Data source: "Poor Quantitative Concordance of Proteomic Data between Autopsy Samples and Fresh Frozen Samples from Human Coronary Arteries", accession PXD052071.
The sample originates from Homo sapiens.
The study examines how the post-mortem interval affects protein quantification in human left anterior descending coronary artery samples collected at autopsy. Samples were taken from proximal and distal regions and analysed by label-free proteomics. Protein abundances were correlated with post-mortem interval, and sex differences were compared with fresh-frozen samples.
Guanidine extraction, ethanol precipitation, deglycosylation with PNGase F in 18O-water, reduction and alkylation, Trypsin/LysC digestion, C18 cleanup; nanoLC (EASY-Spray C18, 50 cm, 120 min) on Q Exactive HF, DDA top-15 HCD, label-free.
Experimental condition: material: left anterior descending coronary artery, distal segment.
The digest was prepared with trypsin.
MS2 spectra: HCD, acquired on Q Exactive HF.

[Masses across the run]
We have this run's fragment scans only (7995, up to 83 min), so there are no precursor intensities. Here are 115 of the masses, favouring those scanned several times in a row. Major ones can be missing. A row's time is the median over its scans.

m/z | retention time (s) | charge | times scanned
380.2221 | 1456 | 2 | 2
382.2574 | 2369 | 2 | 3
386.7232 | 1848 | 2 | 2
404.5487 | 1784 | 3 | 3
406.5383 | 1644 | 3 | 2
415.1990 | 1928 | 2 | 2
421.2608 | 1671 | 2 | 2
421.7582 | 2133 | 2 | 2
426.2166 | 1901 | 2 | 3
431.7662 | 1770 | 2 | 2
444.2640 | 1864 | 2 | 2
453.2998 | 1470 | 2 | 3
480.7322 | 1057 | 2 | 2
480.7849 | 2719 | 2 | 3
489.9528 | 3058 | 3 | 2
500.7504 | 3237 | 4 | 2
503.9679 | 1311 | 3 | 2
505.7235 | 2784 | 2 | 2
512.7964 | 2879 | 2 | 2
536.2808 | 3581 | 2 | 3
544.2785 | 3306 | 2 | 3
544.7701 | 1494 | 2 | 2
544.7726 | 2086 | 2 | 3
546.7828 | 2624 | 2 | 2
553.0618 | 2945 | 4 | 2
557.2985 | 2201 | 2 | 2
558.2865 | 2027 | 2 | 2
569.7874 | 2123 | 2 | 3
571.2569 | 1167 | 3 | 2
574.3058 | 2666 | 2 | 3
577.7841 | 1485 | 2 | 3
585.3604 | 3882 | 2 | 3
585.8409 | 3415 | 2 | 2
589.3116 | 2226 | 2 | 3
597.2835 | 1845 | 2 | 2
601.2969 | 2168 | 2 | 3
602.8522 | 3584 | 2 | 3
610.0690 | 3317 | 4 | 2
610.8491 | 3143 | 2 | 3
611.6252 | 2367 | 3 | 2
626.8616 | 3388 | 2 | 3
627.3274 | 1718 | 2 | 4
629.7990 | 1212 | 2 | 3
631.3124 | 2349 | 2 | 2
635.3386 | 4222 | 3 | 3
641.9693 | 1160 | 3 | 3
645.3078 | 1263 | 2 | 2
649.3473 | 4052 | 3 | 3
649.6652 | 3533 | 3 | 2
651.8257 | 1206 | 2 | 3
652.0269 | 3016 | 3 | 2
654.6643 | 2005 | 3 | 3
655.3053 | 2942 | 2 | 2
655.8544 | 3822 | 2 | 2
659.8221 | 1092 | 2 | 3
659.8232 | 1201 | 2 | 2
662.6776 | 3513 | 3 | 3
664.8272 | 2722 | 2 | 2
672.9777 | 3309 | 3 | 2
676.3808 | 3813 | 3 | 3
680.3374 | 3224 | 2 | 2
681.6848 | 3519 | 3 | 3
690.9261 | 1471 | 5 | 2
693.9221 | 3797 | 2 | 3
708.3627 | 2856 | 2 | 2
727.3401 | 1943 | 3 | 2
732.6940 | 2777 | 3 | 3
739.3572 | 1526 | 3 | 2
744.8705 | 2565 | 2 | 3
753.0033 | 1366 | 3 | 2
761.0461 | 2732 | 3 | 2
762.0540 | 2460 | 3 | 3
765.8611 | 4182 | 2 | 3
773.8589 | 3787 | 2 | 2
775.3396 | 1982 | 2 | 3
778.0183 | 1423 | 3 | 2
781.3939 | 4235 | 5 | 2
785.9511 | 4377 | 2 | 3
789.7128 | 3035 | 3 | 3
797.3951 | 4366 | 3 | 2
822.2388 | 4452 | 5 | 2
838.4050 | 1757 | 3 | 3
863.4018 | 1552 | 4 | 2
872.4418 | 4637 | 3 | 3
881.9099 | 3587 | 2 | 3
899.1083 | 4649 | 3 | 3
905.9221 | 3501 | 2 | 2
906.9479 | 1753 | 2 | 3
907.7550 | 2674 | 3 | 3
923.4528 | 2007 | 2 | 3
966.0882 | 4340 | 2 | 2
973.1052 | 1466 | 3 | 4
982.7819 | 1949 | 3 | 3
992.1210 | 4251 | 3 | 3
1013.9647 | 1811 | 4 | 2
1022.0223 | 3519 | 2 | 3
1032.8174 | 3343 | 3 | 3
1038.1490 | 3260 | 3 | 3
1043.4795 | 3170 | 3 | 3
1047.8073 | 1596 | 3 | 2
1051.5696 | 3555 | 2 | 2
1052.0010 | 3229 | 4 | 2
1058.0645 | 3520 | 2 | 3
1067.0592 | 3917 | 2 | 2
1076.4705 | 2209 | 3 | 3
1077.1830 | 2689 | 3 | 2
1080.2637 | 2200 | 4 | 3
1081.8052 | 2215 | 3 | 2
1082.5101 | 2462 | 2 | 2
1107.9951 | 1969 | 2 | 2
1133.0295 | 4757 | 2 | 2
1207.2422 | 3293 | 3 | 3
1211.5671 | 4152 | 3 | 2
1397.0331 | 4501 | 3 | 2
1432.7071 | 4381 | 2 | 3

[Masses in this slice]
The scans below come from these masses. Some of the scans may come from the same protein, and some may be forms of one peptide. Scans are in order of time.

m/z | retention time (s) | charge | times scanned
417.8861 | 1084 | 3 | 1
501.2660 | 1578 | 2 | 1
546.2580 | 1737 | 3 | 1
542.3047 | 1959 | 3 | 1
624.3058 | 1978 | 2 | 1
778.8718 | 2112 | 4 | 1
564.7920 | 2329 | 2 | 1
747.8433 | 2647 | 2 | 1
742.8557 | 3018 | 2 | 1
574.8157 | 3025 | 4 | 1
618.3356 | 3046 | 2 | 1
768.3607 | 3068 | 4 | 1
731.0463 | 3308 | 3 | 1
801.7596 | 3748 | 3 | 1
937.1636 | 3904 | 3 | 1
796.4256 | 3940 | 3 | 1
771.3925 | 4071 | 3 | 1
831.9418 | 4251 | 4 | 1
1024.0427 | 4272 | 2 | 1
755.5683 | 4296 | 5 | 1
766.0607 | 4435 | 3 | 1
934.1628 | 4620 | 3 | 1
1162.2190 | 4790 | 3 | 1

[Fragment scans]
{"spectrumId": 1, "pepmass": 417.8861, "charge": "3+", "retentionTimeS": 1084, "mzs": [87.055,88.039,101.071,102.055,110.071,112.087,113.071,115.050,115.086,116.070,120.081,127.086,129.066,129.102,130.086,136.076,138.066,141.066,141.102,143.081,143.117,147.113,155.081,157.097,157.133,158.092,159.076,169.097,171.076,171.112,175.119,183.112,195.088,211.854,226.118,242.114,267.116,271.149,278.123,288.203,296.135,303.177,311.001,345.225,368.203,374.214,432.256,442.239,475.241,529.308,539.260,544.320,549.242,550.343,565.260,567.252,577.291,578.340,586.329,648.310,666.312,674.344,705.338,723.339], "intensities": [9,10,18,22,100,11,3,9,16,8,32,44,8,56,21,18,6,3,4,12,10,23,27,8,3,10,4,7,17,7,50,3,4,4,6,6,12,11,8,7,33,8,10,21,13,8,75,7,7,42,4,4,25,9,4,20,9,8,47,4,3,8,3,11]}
First choice: TGHP(ox)GTVGP(ox)AGIR
Reliability: 0.70
From: Collagen alpha-2(I) chain (COL1A2, P08123), if the peptide is right
Peak labels: 110.071 (imm(H)), 175.119 (y1), 586.329 (y6), 529.308 (y5), 296.135 (b3), 549.242 (b6-H2O), 345.225 (y3), 567.252 (b6), 112.087 (imm(R-NH3)), 723.339 (b8), 158.092 (y1-NH3), 278.123 (b3-H2O), 288.203 (y2), 242.114 (internal GP(ox)A), 159.076 (b2), 648.310 (b7-H2O), 539.260 (a6), 666.312 (b7), 705.338 (b8-H2O), 141.066 (b2-H2O)

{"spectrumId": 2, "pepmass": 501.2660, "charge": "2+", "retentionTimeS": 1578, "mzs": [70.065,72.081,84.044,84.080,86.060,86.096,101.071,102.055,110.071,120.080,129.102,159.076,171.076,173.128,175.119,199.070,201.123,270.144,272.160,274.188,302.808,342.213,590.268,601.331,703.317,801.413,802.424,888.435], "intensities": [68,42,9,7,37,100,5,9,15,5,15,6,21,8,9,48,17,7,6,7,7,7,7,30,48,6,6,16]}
First choice: LSAEPTEVR
Reliability: 0.99
From: Versican core protein (VCAN, P13611)
Peak labels: 86.096 (imm(L/I)), 70.065 (imm(P)), 72.081 (imm(V)), 601.331 (y5), 201.123 (b2), 888.435 (y8), 175.119 (y1), 102.055 (imm(E)), 84.044 (imm(E-H2O)), 173.128 (a2), 274.188 (y2), 159.076 (internal SA), 272.160 (b3), 801.413 (y7)

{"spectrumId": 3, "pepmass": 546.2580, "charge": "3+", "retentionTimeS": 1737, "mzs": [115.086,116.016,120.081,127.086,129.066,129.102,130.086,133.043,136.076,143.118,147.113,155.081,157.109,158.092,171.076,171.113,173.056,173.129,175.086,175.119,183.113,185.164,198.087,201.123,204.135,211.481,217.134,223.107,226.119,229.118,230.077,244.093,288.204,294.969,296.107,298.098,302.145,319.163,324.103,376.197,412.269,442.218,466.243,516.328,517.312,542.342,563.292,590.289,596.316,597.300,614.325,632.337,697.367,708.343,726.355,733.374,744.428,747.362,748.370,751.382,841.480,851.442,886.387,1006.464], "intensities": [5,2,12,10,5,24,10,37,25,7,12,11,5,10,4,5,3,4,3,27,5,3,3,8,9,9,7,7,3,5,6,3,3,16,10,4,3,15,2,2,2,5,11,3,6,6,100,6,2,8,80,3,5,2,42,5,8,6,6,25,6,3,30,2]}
First choice: RGVVSDHC(cam)YPFSGR
Reliability: 0.99
From: Tubulointerstitial nephritis antigen-like (TINAGL1, Q9GZM7)
Peak labels: 563.292 (y5), 614.325 (b6), 726.355 (y6), 133.043 (imm(C(cam))), 886.387 (y7), 175.119 (y1), 136.076 (imm(Y)), 751.382 (b7), 120.081 (imm(F)), 466.243 (y4), 296.107 (internal C(cam)Y-CO), 158.092 (y1-NH3), 597.300 (b6-NH3), 733.374 (b7-H2O), 157.109 (y1-H2O), 298.098 (internal HC(cam)), 302.145 (y3-NH3), 376.197 (b7++), 324.103 (internal C(cam)Y), 708.343 (y6-H2O), 412.269 (b4), 596.316 (b6-H2O)

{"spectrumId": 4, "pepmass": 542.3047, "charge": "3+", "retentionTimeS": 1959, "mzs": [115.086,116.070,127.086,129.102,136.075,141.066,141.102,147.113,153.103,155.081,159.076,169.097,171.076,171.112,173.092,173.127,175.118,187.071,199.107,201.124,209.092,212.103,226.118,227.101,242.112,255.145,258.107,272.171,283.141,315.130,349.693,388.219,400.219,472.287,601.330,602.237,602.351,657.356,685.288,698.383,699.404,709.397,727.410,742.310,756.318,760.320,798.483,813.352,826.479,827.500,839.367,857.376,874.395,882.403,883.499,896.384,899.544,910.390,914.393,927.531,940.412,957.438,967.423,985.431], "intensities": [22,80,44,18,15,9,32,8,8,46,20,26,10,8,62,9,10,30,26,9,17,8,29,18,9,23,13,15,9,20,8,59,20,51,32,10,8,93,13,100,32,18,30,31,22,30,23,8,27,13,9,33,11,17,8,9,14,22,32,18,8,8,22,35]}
First choice: ISARPTTVTPETVPR
Reliability: 0.99
From: Target of Nesh-SH3 (ABI3BP, Q7Z7G0)
Peak labels: 698.383 (y6), 472.287 (y4), 601.330 (y5), 727.410 (b7), 826.479 (b8), 798.483 (a8), 255.145 (y2-NH3), 400.219 (y7++), 927.531 (b9), 709.397 (b7-H2O), 272.171 (y2), 175.118 (y1), 201.124 (b2), 173.127 (a2), 349.693 (y6++)

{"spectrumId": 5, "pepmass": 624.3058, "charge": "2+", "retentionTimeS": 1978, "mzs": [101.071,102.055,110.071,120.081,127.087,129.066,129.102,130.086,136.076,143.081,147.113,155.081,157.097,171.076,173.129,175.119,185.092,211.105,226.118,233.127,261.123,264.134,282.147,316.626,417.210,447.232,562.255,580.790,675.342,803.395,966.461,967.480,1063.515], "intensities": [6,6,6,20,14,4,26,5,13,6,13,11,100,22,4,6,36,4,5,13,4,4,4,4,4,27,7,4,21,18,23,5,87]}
First choice: SPPYQLDSQGR
Reliability: 0.99
From: Basal cell adhesion molecule (BCAM, P50895)
Peak labels: 157.097 (a2), 1063.515 (y9), 185.092 (b2), 447.232 (y4), 966.461 (y8), 675.342 (y6), 803.395 (y7), 233.127 (internal PY-CO), 136.076 (imm(Y)), 562.255 (y5), 101.071 (imm(Q)), 175.119 (y1), 580.790 (y10++), 282.147 (b3), 264.134 (b3-H2O), 261.123 (internal PY)

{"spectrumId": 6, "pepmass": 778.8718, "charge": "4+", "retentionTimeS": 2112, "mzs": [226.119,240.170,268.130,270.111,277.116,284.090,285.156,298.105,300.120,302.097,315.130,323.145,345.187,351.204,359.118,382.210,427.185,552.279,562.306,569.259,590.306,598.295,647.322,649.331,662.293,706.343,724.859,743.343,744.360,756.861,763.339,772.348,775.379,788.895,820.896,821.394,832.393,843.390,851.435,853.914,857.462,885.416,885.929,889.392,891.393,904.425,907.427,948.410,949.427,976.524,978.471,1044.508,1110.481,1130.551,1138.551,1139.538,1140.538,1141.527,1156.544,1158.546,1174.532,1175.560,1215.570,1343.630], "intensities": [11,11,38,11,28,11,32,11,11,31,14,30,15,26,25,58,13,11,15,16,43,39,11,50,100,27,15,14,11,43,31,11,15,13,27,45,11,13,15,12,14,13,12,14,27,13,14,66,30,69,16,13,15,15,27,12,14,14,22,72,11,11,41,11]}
First choice: not identified

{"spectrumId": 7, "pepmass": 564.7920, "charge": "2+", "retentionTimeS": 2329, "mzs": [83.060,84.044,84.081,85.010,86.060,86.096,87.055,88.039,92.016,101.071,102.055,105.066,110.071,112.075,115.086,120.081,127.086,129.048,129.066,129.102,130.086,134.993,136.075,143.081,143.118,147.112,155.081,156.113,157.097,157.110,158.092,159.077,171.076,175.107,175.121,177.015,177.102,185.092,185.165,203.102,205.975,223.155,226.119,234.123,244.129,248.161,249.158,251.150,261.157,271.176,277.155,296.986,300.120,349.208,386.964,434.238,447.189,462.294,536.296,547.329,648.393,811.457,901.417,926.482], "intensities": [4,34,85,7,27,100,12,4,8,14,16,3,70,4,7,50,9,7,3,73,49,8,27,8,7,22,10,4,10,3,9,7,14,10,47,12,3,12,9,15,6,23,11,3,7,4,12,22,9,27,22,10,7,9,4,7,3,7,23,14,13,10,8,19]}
First choice: TTDYSVLTTK
Reliability: 0.99
From: Versican core protein (VCAN, P13611)
Peak labels: 86.096 (imm(L/I)), 84.081 (imm(K-NH3)), 129.102 (y1-H2O), 130.086 (y1-NH3), 136.075 (imm(Y)), 147.112 (y1), 926.482 (y8), 203.102 (b2), 648.393 (y6), 185.092 (b2-H2O), 175.107 (a2), 811.457 (y7), 349.208 (y3), 462.294 (y4), 300.120 (b3-H2O), 88.039 (imm(D)), 248.161 (y2)

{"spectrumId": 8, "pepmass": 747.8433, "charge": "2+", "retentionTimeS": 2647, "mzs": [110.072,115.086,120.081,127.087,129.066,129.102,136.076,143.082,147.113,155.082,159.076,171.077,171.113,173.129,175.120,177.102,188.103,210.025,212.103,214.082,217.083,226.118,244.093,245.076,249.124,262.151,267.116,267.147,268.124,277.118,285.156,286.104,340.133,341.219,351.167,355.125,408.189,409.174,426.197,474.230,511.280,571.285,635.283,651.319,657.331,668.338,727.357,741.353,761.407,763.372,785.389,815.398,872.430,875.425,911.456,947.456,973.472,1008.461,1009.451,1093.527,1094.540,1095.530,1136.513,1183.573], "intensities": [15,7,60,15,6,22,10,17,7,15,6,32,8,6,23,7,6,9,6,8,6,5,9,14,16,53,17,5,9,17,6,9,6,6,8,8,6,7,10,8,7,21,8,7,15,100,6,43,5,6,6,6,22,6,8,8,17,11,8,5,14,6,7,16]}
First choice: FEN(deam)QTGFPPPDSR picked at isotope +2
Reliability: 0.75
Other possibilities: FENQ(deam)TGFPPPDSR picked at isotope +2 (confidence 0.10)
From: Versican core protein (VCAN, P13611)
Peak labels under the best match: 668.338 (y6), 120.081 (imm(F)), 262.151 (y2), 175.120 (y1), 872.430 (y8), 571.285 (y5), 277.118 (b2), 973.472 (y9), 249.124 (a2), 245.076 (internal EN(deam)), 244.093 (internal N(deam)Q), 474.230 (y4), 651.319 (y6-NH3), 815.398 (y7), 159.076 (internal TG), 217.083 (internal EN(deam)-CO)

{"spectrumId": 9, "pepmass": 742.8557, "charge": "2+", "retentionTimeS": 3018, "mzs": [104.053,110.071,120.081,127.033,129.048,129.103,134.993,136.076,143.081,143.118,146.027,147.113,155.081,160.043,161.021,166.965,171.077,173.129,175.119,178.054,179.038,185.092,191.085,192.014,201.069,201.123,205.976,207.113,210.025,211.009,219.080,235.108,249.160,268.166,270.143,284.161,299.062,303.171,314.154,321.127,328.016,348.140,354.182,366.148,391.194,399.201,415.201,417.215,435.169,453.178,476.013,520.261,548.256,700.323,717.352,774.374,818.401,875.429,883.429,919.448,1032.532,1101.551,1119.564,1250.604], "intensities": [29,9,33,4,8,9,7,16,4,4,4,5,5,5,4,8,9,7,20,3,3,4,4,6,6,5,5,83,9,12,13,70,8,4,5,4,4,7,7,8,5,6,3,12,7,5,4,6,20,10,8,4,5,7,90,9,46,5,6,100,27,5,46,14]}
First choice: SFMSLTTPTQSER
Reliability: 0.99
From: Versican core protein (VCAN, P13611)
Peak labels: 919.448 (y8), 717.352 (y6), 207.113 (a2), 235.108 (b2), 818.401 (y7), 1119.564 (y10), 120.081 (imm(F)), 104.053 (imm(M)), 1032.532 (y9), 175.119 (y1), 435.169 (b4-H2O), 1250.604 (y11), 219.080 (internal MS), 366.148 (b3), 453.178 (b4), 700.323 (y6-NH3), 391.194 (y3), 173.129 (internal SL-CO), 348.140 (b3-H2O), 201.069 (internal MS-H2O), 201.123 (internal SL), 1101.551 (y10-H2O), 548.256 (b5-H2O), 191.085 (internal MS-CO)

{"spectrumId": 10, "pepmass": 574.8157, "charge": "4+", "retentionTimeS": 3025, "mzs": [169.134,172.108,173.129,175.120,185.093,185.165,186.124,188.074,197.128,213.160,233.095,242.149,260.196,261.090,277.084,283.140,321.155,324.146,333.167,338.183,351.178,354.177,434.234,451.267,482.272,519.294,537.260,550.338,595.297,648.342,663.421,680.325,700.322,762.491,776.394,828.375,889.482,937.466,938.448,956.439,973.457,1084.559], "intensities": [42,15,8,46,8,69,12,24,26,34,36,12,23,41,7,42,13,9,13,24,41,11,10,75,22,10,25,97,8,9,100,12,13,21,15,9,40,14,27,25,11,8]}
First choice: NVHWYQQKPGQAPVLVIYR
Reliability: 0.99
From: Immunoglobulin lambda variable 3-9 (IGLV3-9, A0A075B6K5)
Peak labels: 663.421 (y5), 550.338 (y4), 451.267 (y3), 185.165 (internal VL-CO), 175.120 (y1), 283.140 (internal PGQ), 169.134 (internal PV-CO), 351.178 (b3), 213.160 (internal VL), 197.128 (internal PV), 537.260 (b4), 956.439 (b7), 338.183 (y2), 482.272 (internal QQKP), 762.491 (y6), 700.322 (b5), 333.167 (b3-H2O), 321.155 (y2-NH3), 186.124 (a2), 354.177 (internal PGQA), 324.146 (internal HW), 828.375 (b6)

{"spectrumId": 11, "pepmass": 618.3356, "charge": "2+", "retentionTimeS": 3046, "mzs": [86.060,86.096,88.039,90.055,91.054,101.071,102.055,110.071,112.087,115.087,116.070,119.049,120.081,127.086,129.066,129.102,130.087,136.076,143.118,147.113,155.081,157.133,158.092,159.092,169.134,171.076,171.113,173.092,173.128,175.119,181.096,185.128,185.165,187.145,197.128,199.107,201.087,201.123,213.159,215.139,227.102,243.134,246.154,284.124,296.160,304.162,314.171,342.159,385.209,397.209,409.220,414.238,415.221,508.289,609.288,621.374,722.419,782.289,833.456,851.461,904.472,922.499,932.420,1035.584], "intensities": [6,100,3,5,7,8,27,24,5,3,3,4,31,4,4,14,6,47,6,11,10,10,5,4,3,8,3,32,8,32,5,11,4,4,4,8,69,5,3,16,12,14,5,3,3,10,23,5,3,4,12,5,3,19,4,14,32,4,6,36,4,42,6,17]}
First choice: AELAETIVYAR
Reliability: 0.99
From: Coiled-coil domain-containing protein 3 (CCDC3, Q9BQI4)
Peak labels: 86.096 (imm(L/I)), 201.087 (b2), 136.076 (imm(Y)), 922.499 (y8), 851.461 (y7), 722.419 (y6), 173.092 (a2), 175.119 (y1), 102.055 (imm(E)), 314.171 (b3), 508.289 (y4), 1035.584 (y9), 215.139 (internal TI), 243.134 (internal EL), 621.374 (y5), 409.220 (y3), 185.128 (internal LA), 157.133 (internal LA-CO), 833.456 (y7-H2O), 158.092 (y1-NH3), 246.154 (y2), 112.087 (imm(R-NH3)), 187.145 (internal TI-CO), 197.128 (internal TI-H2O), 185.165 (internal IV-CO), 213.159 (internal IV), 296.160 (b3-H2O), 415.221 (internal LAET), 385.209 (b4)

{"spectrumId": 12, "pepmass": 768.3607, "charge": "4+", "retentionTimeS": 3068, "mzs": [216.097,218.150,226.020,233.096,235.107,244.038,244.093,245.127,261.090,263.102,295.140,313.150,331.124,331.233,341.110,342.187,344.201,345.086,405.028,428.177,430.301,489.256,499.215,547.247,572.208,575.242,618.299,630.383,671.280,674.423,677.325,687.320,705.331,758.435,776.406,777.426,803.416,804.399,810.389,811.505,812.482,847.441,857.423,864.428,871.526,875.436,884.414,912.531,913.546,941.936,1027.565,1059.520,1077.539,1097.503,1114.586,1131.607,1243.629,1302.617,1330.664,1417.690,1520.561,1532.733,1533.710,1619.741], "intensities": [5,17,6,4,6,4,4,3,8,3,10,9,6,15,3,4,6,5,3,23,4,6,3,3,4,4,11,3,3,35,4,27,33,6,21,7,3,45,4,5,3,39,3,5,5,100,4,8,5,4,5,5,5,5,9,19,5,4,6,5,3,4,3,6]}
First choice: RGQFESVAPSQN(deam)FSDSSESDTHPFVIAK picked at isotope +2
Reliability: 0.70
Other possibilities: RGQFESVAPSQ(deam)NFSDSSESDTHPFVIAK picked at isotope +2 (confidence 0.20)
From: Versican core protein (VCAN, P13611)
Peak labels under the best match: 875.436 (b8), 804.399 (b7), 847.441 (a8), 674.423 (y6), 705.331 (b6), 687.320 (b6-H2O), 428.177 (internal PSQN(deam)), 776.406 (a7), 218.150 (y2), 331.233 (y3), 618.299 (b5), 295.140 (internal PSQ-H2O), 313.150 (internal PSQ), 1114.586 (y10), 912.531 (y8), 235.107 (internal FS), 1619.741 (y15), 1330.664 (y12), 489.256 (b4), 331.124 (internal SQN(deam)), 1059.520 (b10), 1417.690 (y13), 1097.503 (y20++), 1027.565 (y9), 1243.629 (y11), 216.097 (internal SQ), 244.093 (internal QN(deam)), 430.301 (y4), 575.242 (internal PSQN(deam)F), 342.187 (b3), 1302.617 (b12), 1532.733 (y14), 263.102 (internal N(deam)F), 245.127 (internal PF), 857.423 (b8-H2O)

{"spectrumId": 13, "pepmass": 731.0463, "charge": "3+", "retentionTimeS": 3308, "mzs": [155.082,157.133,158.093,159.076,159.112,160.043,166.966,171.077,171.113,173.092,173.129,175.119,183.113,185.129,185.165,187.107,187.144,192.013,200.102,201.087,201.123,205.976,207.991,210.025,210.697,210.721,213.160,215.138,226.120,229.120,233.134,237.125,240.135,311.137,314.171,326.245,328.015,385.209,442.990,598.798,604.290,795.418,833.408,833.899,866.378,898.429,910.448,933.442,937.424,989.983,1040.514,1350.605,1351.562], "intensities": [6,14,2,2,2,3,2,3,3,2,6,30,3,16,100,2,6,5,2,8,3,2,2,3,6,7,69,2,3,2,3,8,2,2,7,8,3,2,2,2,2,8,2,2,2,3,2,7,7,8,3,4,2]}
First choice: LVLAEAQVGDERDYVC(cam)VVR
Reliability: 0.90
From: Basal cell adhesion molecule (BCAM, P50895)
Peak labels: 185.165 (a2), 213.160 (b2), 175.119 (y1), 185.129 (internal LA), 157.133 (internal LA-CO), 201.087 (internal AE), 989.983 (y17++), 795.418 (y6), 326.245 (b3), 933.442 (y16++), 314.171 (internal LAE), 1350.605 (y11-NH3), 833.408 (y14++), 385.209 (internal LAEA), 200.102 (internal AQ), 910.448 (y7), 158.093 (y1-NH3), 173.092 (internal AE-CO)

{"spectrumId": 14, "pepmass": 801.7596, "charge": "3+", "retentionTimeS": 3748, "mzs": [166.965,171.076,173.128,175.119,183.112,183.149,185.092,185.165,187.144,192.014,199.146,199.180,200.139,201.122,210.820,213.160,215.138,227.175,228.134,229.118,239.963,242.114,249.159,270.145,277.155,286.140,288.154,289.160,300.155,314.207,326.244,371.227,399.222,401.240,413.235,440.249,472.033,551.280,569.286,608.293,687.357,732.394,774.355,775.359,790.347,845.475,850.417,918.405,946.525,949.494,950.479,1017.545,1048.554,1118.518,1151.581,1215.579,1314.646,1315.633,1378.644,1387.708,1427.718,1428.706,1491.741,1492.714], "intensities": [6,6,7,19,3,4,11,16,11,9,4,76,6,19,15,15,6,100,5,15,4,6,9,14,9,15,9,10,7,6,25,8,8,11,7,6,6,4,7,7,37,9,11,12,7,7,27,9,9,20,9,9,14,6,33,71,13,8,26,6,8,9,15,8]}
First choice: ILVEGISTVIYPSLQTEM(ox)THR
Reliability: 0.90
From: Versican core protein (VCAN, P13611)
Peak labels: 227.175 (b2), 199.180 (a2), 1215.579 (y10), 1151.581 (y10-CH4SO), 1378.644 (y11), 326.244 (b3), 175.119 (y1), 286.140 (internal VEG), 1491.741 (y12), 270.145 (internal STV-H2O), 1314.646 (y11-CH4SO), 401.240 (internal ISTV), 918.405 (y7), 288.154 (internal STV), 399.222 (internal LVEG), 608.293 (y10++), 300.155 (internal EGI), 790.347 (y6), 1118.518 (y9), 314.207 (internal TVI)

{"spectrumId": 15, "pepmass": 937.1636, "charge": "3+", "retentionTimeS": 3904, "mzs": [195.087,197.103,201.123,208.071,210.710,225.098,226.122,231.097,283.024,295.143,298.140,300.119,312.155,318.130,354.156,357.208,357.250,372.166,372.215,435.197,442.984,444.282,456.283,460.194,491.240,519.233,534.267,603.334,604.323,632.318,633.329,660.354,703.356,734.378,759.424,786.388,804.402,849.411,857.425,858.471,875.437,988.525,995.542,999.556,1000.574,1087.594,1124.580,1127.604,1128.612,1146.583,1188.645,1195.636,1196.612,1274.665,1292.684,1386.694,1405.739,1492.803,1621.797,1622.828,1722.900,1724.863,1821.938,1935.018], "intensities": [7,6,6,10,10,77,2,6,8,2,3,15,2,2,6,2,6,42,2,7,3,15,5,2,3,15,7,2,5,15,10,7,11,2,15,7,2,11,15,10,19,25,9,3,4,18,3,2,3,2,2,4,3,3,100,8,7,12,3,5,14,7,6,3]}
First choice: SHFFLATALVTESIPAEHVVTDSPIK
Reliability: 0.99
From: Versican core protein (VCAN, P13611)
Peak labels: 1292.684 (y12), 225.098 (b2), 372.166 (b3), 988.525 (b9), 875.437 (b8), 1087.594 (b10), 519.233 (b4), 300.119 (internal DSP), 444.282 (y4), 759.424 (y7), 632.318 (b5), 857.425 (b8-H2O), 1722.900 (y16), 1492.803 (y14), 703.356 (b6), 995.542 (y9), 1386.694 (b13-H2O), 534.267 (internal PAEHV), 660.354 (y6), 435.197 (internal PAEH), 786.388 (b7-H2O), 357.250 (y3), 1821.938 (y17), 354.156 (b3-H2O), 201.123 (internal VT), 197.103 (a2), 231.097 (internal TE), 604.323 (a5), 1195.636 (y11), 1274.665 (y12-H2O), 1124.580 (y10), 491.240 (a4), 298.140 (internal PAE), 1935.018 (y18), 804.402 (b7), 1188.645 (b11), 318.130 (internal TES), 295.143 (internal FF)

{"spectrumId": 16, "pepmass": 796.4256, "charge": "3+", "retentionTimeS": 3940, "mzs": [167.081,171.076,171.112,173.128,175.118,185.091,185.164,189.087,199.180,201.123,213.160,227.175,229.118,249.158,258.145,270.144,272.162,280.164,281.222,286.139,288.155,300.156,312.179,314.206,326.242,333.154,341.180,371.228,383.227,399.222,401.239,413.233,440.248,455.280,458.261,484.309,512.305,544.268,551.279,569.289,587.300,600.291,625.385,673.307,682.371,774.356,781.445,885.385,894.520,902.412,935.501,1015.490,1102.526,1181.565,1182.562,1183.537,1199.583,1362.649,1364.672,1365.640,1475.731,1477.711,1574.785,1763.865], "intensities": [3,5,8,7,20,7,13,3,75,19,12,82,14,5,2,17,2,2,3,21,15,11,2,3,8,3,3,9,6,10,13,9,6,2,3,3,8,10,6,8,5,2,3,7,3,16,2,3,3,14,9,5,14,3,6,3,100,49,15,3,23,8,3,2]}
Compared with scan 14, this peptide measures about 16.00 Da lighter. The peaks in common include that scan's b2, b3 and y1. Moved by the same mass, divided by the ion's charge: that scan's y6 to 774.356, y7 to 902.412, y9 to 1102.526, y10 to 1199.583, y10++ to 600.291.
First choice: ILVEGISTVIYPSLQTEMTHR
Reliability: 0.99
From: Versican core protein (VCAN, P13611)
Peak labels: 1199.583 (y10), 227.175 (b2), 199.180 (a2), 1362.649 (y11), 1475.731 (y12), 286.139 (internal VEG), 175.118 (y1), 201.123 (internal IS), 270.144 (internal STV-H2O), 774.356 (y6), 288.155 (internal STV), 902.412 (y7), 229.118 (internal VE), 1102.526 (y9), 185.164 (internal LV-CO), 401.239 (internal ISTV), 213.160 (internal LV), 300.156 (internal EGI), 399.222 (internal LVEG), 544.268 (y4), 413.233 (y3), 326.242 (b3), 512.305 (b5), 171.112 (internal GI), 185.091 (internal PS), 173.128 (internal IS-CO), 673.307 (y5), 1182.562 (y10-NH3), 1015.490 (y8), 171.076 (internal ST-H2O), 484.309 (a5), 314.206 (internal TVI), 885.385 (y7-NH3), 1181.565 (y10-H2O), 1574.785 (y13), 894.520 (b9-H2O), 625.385 (b6), 189.087 (internal ST), 167.081 (internal PS-H2O), 312.179 (y2), 600.291 (y10++), 455.280 (b4), 258.145 (internal GIS)

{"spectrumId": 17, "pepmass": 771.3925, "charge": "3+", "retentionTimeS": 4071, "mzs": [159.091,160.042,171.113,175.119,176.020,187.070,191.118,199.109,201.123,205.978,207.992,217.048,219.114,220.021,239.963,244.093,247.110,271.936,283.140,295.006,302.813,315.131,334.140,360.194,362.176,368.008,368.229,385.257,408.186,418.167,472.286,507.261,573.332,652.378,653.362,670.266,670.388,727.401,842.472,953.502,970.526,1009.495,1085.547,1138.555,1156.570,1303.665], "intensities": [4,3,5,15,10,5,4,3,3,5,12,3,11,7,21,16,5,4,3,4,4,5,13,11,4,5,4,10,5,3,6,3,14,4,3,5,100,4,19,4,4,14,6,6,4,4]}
First choice: GAGSYTIM(ox)VLFADQATPTSPIR
Reliability: 0.90
From: Filamin-A (FLNA, P21333)
Peak labels: 670.388 (y6), 842.472 (y8), 244.093 (internal DQ), 175.119 (y1), 1009.495 (b10), 573.332 (y5), 334.140 (internal FAD), 219.114 (internal FA), 360.194 (internal IM(ox)V), 385.257 (y3), 1138.555 (b11-H2O), 472.286 (y4), 1085.547 (y10), 315.131 (internal ADQ), 171.113 (internal TP-CO), 187.070 (internal AD), 247.110 (internal M(ox)V), 953.502 (y9-NH3), 652.378 (y6-H2O), 362.176 (internal TIM(ox)), 970.526 (y9), 191.118 (internal FA-CO), 1156.570 (b11), 368.229 (y3-NH3), 1303.665 (y12), 418.167 (b5-H2O), 653.362 (y6-NH3), 199.109 (internal TP), 507.261 (internal M(ox)VLF)

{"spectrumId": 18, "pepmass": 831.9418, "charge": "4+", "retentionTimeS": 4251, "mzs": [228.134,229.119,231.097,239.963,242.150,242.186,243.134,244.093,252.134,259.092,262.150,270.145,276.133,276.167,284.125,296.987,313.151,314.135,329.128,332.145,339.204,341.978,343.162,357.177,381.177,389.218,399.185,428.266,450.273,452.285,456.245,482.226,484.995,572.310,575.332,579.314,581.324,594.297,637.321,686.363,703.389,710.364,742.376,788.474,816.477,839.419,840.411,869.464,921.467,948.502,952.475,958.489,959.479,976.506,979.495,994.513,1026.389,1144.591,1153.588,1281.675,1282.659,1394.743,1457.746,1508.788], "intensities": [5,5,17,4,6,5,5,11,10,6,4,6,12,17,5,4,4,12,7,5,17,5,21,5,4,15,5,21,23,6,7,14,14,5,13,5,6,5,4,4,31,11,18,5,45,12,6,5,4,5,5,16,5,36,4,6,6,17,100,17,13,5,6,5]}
First choice: KWIFQIC(cam)PATETIVENLKPNTVYEFGVK
Reliability: 0.90
From: Target of Nesh-SH3 (ABI3BP, Q7Z7G0)
Peak labels: 1153.588 (y10), 816.477 (b6), 976.506 (b7), 703.389 (b5), 450.273 (y4), 428.266 (b3), 343.162 (internal VEN), 742.376 (y6), 1281.675 (y11), 1144.591 (b9), 231.097 (internal TE), 958.489 (b7-H2O), 389.218 (internal IFQ), 575.332 (b4), 314.135 (internal TET-H2O), 276.133 (internal FQ), 244.093 (internal EN), 252.134 (internal PAT-H2O), 329.128 (internal C(cam)PA), 456.245 (internal IVEN), 270.145 (internal PAT), 242.150 (internal QI), 959.479 (b7-NH3), 228.134 (internal NL), 242.186 (internal LK), 229.119 (internal VE), 357.177 (internal ENL), 399.185 (internal PATE), 1508.788 (y13), 332.145 (internal TET), 579.314 (y5), 686.363 (b5-NH3), 313.151 (internal PNT)

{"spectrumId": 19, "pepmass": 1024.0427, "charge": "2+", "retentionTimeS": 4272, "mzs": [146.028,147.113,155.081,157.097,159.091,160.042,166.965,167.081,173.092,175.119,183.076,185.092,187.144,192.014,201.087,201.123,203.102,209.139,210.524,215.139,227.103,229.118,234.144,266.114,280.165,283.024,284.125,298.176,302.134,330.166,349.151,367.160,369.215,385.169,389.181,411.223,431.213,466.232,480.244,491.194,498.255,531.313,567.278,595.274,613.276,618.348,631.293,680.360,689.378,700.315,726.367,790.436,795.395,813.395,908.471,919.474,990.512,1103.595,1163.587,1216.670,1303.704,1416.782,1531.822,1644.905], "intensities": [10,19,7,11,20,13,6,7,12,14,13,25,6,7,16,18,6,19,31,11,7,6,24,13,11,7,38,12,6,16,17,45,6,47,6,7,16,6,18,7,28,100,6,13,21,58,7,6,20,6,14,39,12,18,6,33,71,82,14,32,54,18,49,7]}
First choice: EATTIDLSILAETASPSLSK
Reliability: 0.99
From: Versican core protein (VCAN, P13611)
Peak labels: 531.313 (y5), 1103.595 (y11), 990.512 (y10), 618.348 (y6), 1303.704 (y13), 1531.822 (y15), 385.169 (b4-H2O), 790.436 (y8), 284.125 (b3-H2O), 919.474 (y9), 1216.670 (y12), 498.255 (b5-H2O), 185.092 (internal SP), 234.144 (y2), 613.276 (b6-H2O), 689.378 (y7), 147.113 (y1), 201.123 (internal LS), 813.395 (b8-H2O), 1416.782 (y14), 201.087 (b2), 330.166 (internal TID), 431.213 (internal TTID), 726.367 (b7-H2O), 183.076 (b2-H2O), 298.176 (internal PSL), 173.092 (a2), 280.165 (internal PSL-H2O), 157.097 (internal SP-CO), 215.139 (internal TI), 631.293 (b6), 167.081 (internal SP-H2O), 1644.905 (y16), 187.144 (internal TI-CO), 302.134 (b3), 229.118 (internal ID), 203.102 (internal TT)

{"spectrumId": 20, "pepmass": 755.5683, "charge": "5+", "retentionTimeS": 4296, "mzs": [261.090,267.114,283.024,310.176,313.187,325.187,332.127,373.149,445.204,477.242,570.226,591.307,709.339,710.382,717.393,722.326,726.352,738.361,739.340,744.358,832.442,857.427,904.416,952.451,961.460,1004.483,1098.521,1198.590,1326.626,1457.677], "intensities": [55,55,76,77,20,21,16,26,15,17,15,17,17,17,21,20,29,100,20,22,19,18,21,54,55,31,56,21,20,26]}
First choice: LGSNDKEIM(ox)KELMEN(deam)GPVQALMEVHEDFFLYK picked at isotope +2
Reliability: 0.35
Other possibilities: LGSNDKEIMKELM(ox)ENGPVQALMEVHEDFFLYK picked at isotope +3 (confidence 0.30); LGSNDKEIMKELMENGP(ox)VQALMEVHEDFFLYK picked at isotope +3 (confidence 0.10); LGSNDKEIM(ox)KELMENGPVQALMEVHEDFFLYK picked at isotope +3 (confidence 0.10)
From: Tubulointerstitial nephritis antigen-like (TINAGL1, Q9GZM7)
Peak labels under the best match: 310.176 (y2), 1098.521 (y8), 261.090 (internal ME), 961.460 (y7), 952.451 (b17++), 1004.483 (b9), 726.352 (b7-H2O), 1457.677 (y11), 744.358 (b7), 325.187 (internal PVQ), 717.393 (y5), 1326.626 (y10), 313.187 (internal QAL), 857.427 (b8), 445.204 (internal SNDK)

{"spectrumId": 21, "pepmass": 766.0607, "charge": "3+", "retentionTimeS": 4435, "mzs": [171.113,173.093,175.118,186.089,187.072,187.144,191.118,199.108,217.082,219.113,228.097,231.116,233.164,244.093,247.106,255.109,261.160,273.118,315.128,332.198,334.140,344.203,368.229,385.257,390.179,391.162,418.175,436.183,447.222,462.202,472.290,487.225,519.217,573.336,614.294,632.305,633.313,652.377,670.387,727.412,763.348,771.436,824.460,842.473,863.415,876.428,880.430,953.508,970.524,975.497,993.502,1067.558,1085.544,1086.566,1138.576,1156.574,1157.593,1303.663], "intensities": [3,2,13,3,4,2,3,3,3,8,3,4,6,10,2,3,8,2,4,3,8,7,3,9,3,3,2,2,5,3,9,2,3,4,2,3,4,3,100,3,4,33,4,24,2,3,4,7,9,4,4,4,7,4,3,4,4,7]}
Compared with scan 17, the neutral mass is about 16.00 Da lighter. Shared peaks include that scan's y3, y4, y5, y6, y8, y9, y10 and y12. Shifted by that mass: that scan's b10 to 993.502.
First choice: GAGSYTIMVLFADQATPTSPIR
Reliability: 0.99
From: Filamin-A (FLNA, P21333)
Peak labels: 670.387 (y6), 771.436 (y7), 842.473 (y8), 175.118 (y1), 244.093 (internal DQ), 385.257 (y3), 970.524 (y9), 472.290 (y4), 334.140 (internal FAD), 219.113 (internal FA), 261.160 (internal LF), 344.203 (internal IMV), 1303.663 (y12), 1085.544 (y10), 953.508 (y9-NH3), 233.164 (internal LF-CO), 447.222 (internal LFAD), 315.128 (internal ADQ), 573.336 (y5), 187.072 (internal AD), 824.460 (y8-H2O), 880.430 (b9), 231.116 (internal MV), 975.497 (b10-H2O), 1156.574 (y11), 763.348 (b8-H2O), 1067.558 (y10-H2O), 993.502 (b10), 519.217 (b6-H2O), 1138.576 (y11-H2O), 199.108 (internal TP), 171.113 (internal TP-CO), 255.109 (b4-H2O), 632.305 (b7-H2O), 191.118 (internal FA-CO), 368.229 (y3-NH3), 652.377 (y6-H2O), 332.198 (internal LFA), 186.089 (b3), 418.175 (b5-H2O), 436.183 (b5), 173.093 (internal AT), 273.118 (b4)

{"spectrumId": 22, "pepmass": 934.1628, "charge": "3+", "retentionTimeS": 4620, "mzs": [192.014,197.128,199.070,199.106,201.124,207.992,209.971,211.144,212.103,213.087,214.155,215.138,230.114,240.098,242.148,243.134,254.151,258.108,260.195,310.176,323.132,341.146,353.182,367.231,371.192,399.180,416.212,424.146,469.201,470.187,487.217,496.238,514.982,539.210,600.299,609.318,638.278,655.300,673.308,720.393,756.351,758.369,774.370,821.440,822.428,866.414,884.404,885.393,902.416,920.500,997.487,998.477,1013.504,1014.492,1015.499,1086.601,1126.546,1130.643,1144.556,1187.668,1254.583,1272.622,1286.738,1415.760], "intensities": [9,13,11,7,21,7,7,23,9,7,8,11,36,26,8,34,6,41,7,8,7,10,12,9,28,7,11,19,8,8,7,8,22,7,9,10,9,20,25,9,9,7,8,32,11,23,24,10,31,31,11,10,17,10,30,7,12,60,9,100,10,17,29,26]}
First choice: QTQESVTQIEQIEVGPLVTSMEILK
Reliability: 0.99
From: Versican core protein (VCAN, P13611)
Peak labels: 1187.668 (y11), 1130.643 (y10), 258.108 (internal QE), 230.114 (b2), 243.134 (internal IE), 821.440 (y7), 920.500 (y8), 902.416 (b8), 1015.499 (b9), 1286.738 (y12), 371.192 (internal QIE), 1415.760 (y13), 240.098 (internal QE-H2O), 673.308 (b6), 884.404 (b8-H2O), 211.144 (internal PL), 201.124 (internal VT), 655.300 (b6-H2O), 1272.622 (b11), 1126.546 (b10-H2O), 353.182 (internal QIE-H2O), 215.138 (internal IE-CO), 997.487 (b9-H2O), 416.212 (internal SVTQ), 1254.583 (b11-H2O), 885.393 (b8-NH3), 341.146 (b3-NH3), 998.477 (b9-NH3), 720.393 (y6), 212.103 (b2-H2O), 1144.556 (b10), 756.351 (b7-H2O), 367.231 (internal VGPL), 469.201 (b4-H2O), 774.370 (b7), 242.148 (internal QI), 214.155 (internal QI-CO), 470.187 (b4-NH3), 213.087 (b2-NH3), 260.195 (y2), 487.217 (b4), 254.151 (internal VGP)

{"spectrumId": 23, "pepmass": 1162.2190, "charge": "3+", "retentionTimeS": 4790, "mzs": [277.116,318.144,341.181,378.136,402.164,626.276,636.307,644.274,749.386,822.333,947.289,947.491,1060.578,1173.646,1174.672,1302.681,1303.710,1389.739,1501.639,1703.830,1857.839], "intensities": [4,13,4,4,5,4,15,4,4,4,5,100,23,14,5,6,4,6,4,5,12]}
First choice: ALDDMFESSTLSDGQAIADQSEIIPTLGQFER
Reliability: 0.90
From: Versican core protein (VCAN, P13611)
Peak labels: 947.491 (y8), 1060.578 (y9), 636.307 (y5), 1173.646 (y10), 1389.739 (y12), 1302.681 (y11), 1703.830 (y15), 749.386 (y6), 822.333 (b7), 277.116 (internal FE)

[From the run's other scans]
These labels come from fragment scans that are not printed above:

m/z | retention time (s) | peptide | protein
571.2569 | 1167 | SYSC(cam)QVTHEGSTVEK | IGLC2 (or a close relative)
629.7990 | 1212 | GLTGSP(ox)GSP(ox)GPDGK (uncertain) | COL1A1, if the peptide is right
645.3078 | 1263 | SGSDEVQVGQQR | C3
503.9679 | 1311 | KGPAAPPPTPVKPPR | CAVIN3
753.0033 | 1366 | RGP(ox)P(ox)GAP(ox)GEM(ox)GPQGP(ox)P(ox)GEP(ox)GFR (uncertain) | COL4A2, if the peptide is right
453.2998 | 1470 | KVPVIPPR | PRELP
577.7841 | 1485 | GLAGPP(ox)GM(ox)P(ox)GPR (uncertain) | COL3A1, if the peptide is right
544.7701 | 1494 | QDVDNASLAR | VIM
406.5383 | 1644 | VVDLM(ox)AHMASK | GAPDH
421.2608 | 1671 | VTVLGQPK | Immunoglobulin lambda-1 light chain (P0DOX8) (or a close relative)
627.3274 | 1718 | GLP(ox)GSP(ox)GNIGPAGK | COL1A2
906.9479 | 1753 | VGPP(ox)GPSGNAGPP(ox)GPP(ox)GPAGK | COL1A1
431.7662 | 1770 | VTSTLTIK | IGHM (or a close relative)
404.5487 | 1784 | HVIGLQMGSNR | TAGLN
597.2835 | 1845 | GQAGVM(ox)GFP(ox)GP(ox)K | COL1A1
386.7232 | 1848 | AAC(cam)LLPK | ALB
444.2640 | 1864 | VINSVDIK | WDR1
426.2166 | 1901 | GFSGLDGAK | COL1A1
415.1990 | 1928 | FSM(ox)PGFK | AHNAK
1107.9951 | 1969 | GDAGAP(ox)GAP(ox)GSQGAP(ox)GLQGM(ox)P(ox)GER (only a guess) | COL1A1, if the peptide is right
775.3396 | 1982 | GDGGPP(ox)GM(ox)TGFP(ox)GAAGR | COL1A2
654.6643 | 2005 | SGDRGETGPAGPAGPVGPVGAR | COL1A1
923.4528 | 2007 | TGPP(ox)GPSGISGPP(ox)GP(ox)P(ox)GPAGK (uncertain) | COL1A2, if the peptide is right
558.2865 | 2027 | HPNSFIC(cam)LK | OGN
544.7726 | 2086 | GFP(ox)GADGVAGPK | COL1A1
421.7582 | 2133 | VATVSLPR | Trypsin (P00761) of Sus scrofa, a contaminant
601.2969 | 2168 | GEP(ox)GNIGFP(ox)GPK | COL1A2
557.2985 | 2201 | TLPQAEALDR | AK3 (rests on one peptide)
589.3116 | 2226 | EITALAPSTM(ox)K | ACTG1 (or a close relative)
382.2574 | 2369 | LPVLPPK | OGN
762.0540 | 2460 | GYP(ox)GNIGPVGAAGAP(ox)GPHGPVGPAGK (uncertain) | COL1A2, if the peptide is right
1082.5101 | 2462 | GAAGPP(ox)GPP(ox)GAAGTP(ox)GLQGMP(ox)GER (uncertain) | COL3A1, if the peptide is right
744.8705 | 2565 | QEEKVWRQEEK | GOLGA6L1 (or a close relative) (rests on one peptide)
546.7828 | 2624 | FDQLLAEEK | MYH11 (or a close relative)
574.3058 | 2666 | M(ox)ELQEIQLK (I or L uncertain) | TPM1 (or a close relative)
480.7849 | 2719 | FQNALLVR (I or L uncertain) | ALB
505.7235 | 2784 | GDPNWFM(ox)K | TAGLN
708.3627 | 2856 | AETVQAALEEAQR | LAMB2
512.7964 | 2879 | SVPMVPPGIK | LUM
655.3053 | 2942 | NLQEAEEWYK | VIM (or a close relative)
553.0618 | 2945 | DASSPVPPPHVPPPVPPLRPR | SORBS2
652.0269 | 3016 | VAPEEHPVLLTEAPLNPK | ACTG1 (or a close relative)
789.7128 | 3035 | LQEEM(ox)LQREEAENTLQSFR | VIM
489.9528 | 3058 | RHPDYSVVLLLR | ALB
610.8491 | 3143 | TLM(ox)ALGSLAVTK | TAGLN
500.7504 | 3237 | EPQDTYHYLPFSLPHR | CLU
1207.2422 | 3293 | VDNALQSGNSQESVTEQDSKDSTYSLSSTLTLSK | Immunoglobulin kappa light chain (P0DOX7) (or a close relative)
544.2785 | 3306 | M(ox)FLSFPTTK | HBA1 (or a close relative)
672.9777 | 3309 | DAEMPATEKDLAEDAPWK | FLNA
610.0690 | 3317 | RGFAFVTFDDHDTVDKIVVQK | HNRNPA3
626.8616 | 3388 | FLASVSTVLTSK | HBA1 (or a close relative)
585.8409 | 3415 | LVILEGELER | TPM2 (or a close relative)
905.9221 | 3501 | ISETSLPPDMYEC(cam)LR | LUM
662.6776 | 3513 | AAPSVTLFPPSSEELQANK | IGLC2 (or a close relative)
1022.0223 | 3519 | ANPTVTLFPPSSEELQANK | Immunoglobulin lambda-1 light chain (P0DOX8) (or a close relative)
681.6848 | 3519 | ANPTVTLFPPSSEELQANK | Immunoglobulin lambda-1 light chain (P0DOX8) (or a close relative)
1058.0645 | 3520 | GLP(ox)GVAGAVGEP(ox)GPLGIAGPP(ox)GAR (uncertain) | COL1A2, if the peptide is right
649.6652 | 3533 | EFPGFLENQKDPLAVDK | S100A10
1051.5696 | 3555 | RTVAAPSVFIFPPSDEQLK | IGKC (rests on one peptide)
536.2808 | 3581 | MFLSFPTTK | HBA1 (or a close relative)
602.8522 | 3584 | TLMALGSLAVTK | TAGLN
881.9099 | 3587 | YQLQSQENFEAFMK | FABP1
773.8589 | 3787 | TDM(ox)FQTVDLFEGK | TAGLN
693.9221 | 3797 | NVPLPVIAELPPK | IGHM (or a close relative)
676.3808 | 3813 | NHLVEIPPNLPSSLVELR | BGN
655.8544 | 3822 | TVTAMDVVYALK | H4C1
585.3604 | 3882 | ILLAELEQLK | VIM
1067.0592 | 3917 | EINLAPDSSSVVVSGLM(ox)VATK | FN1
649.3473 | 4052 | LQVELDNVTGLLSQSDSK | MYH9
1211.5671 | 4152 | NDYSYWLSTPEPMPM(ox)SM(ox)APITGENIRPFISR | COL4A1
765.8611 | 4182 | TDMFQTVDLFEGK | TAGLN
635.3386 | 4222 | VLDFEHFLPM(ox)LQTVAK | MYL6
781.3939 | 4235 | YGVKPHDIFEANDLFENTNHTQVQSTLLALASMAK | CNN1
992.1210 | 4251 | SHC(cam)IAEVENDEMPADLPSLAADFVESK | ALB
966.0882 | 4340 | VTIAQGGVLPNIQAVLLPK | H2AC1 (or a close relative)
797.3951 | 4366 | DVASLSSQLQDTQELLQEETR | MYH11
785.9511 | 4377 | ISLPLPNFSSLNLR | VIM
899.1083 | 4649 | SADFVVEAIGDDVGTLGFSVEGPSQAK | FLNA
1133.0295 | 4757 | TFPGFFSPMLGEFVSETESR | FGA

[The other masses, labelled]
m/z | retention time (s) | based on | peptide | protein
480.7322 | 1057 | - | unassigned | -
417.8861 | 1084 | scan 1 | TGHP(ox)GTVGP(ox)AGIR (uncertain) | COL1A2, if the peptide is right
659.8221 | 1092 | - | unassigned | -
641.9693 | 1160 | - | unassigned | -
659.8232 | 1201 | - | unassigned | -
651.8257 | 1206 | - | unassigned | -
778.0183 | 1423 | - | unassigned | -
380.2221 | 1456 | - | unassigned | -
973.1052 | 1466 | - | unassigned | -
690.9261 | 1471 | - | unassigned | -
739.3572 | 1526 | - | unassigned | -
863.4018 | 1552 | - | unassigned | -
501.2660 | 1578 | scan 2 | LSAEPTEVR | VCAN
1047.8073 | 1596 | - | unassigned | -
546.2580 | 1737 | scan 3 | RGVVSDHC(cam)YPFSGR | TINAGL1
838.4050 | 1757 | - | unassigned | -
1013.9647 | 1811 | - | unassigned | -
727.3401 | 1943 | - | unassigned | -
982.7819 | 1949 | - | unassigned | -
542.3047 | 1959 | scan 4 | ISARPTTVTPETVPR | ABI3BP
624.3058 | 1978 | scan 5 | SPPYQLDSQGR | BCAM
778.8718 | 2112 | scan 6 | unassigned | -
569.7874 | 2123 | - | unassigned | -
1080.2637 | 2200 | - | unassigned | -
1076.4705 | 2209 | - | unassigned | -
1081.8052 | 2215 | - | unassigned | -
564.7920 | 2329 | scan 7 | TTDYSVLTTK | VCAN
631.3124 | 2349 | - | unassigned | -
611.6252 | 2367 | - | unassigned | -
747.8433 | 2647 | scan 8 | FEN(deam)QTGFPPPDSR picked at isotope +2 (uncertain) | VCAN
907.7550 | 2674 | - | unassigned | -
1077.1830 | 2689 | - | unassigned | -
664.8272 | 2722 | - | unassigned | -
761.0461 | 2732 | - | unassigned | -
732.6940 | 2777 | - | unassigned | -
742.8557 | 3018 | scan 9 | SFMSLTTPTQSER | VCAN
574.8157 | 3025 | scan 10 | NVHWYQQKPGQAPVLVIYR | IGLV3-9
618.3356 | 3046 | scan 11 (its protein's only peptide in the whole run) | AELAETIVYAR | CCDC3 (rests on one peptide)
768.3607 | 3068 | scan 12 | RGQFESVAPSQN(deam)FSDSSESDTHPFVIAK picked at isotope +2 (uncertain) | VCAN
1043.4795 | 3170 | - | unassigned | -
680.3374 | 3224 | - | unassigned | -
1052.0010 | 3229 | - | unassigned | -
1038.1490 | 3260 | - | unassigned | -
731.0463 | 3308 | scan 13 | LVLAEAQVGDERDYVC(cam)VVR | BCAM
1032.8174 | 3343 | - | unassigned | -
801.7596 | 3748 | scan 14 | ILVEGISTVIYPSLQTEM(ox)THR | VCAN
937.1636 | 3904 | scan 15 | SHFFLATALVTESIPAEHVVTDSPIK | VCAN
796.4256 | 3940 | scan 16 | ILVEGISTVIYPSLQTEMTHR | VCAN
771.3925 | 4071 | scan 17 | GAGSYTIM(ox)VLFADQATPTSPIR | FLNA
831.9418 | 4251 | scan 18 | KWIFQIC(cam)PATETIVENLKPNTVYEFGVK | ABI3BP
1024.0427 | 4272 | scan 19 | EATTIDLSILAETASPSLSK | VCAN
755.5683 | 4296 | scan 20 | LGSNDKEIM(ox)KELMEN(deam)GPVQALMEVHEDFFLYK picked at isotope +2 (modification uncertain) | TINAGL1
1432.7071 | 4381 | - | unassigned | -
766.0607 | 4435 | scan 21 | GAGSYTIMVLFADQATPTSPIR | FLNA
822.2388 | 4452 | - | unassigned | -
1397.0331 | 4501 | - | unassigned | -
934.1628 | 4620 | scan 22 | QTQESVTQIEQIEVGPLVTSMEILK | VCAN
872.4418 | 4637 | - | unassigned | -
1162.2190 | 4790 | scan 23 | ALDDMFESSTLSDGQAIADQSEIIPTLGQFER | VCAN

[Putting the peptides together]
- Scans 2, 7, 8, 9, 12, 14, 15, 16, 19, 22 and 23: 10 peptides of Versican core protein (VCAN, P13611). These scans cover residues 328-340, 350-369, 482-506, 663-683, 756-764, 1431-1458, 1772-1784, 2152-2161, 2203-2228 and 2715-2746 of its 3396 residues.
- Scans 3 and 20: 2 peptides of Tubulointerstitial nephritis antigen-like (TINAGL1, Q9GZM7). These scans cover residues 285-298 and 346-377 of its 467 residues.
- Scans 4 and 18: 2 peptides of Target of Nesh-SH3 (ABI3BP, Q7Z7G0). These scans cover residues 168-195 and 323-337 of its 1068 residues.
- Scans 5 and 13: 2 peptides of Basal cell adhesion molecule (BCAM, P50895). These scans cover residues 99-128 of its 628 residues.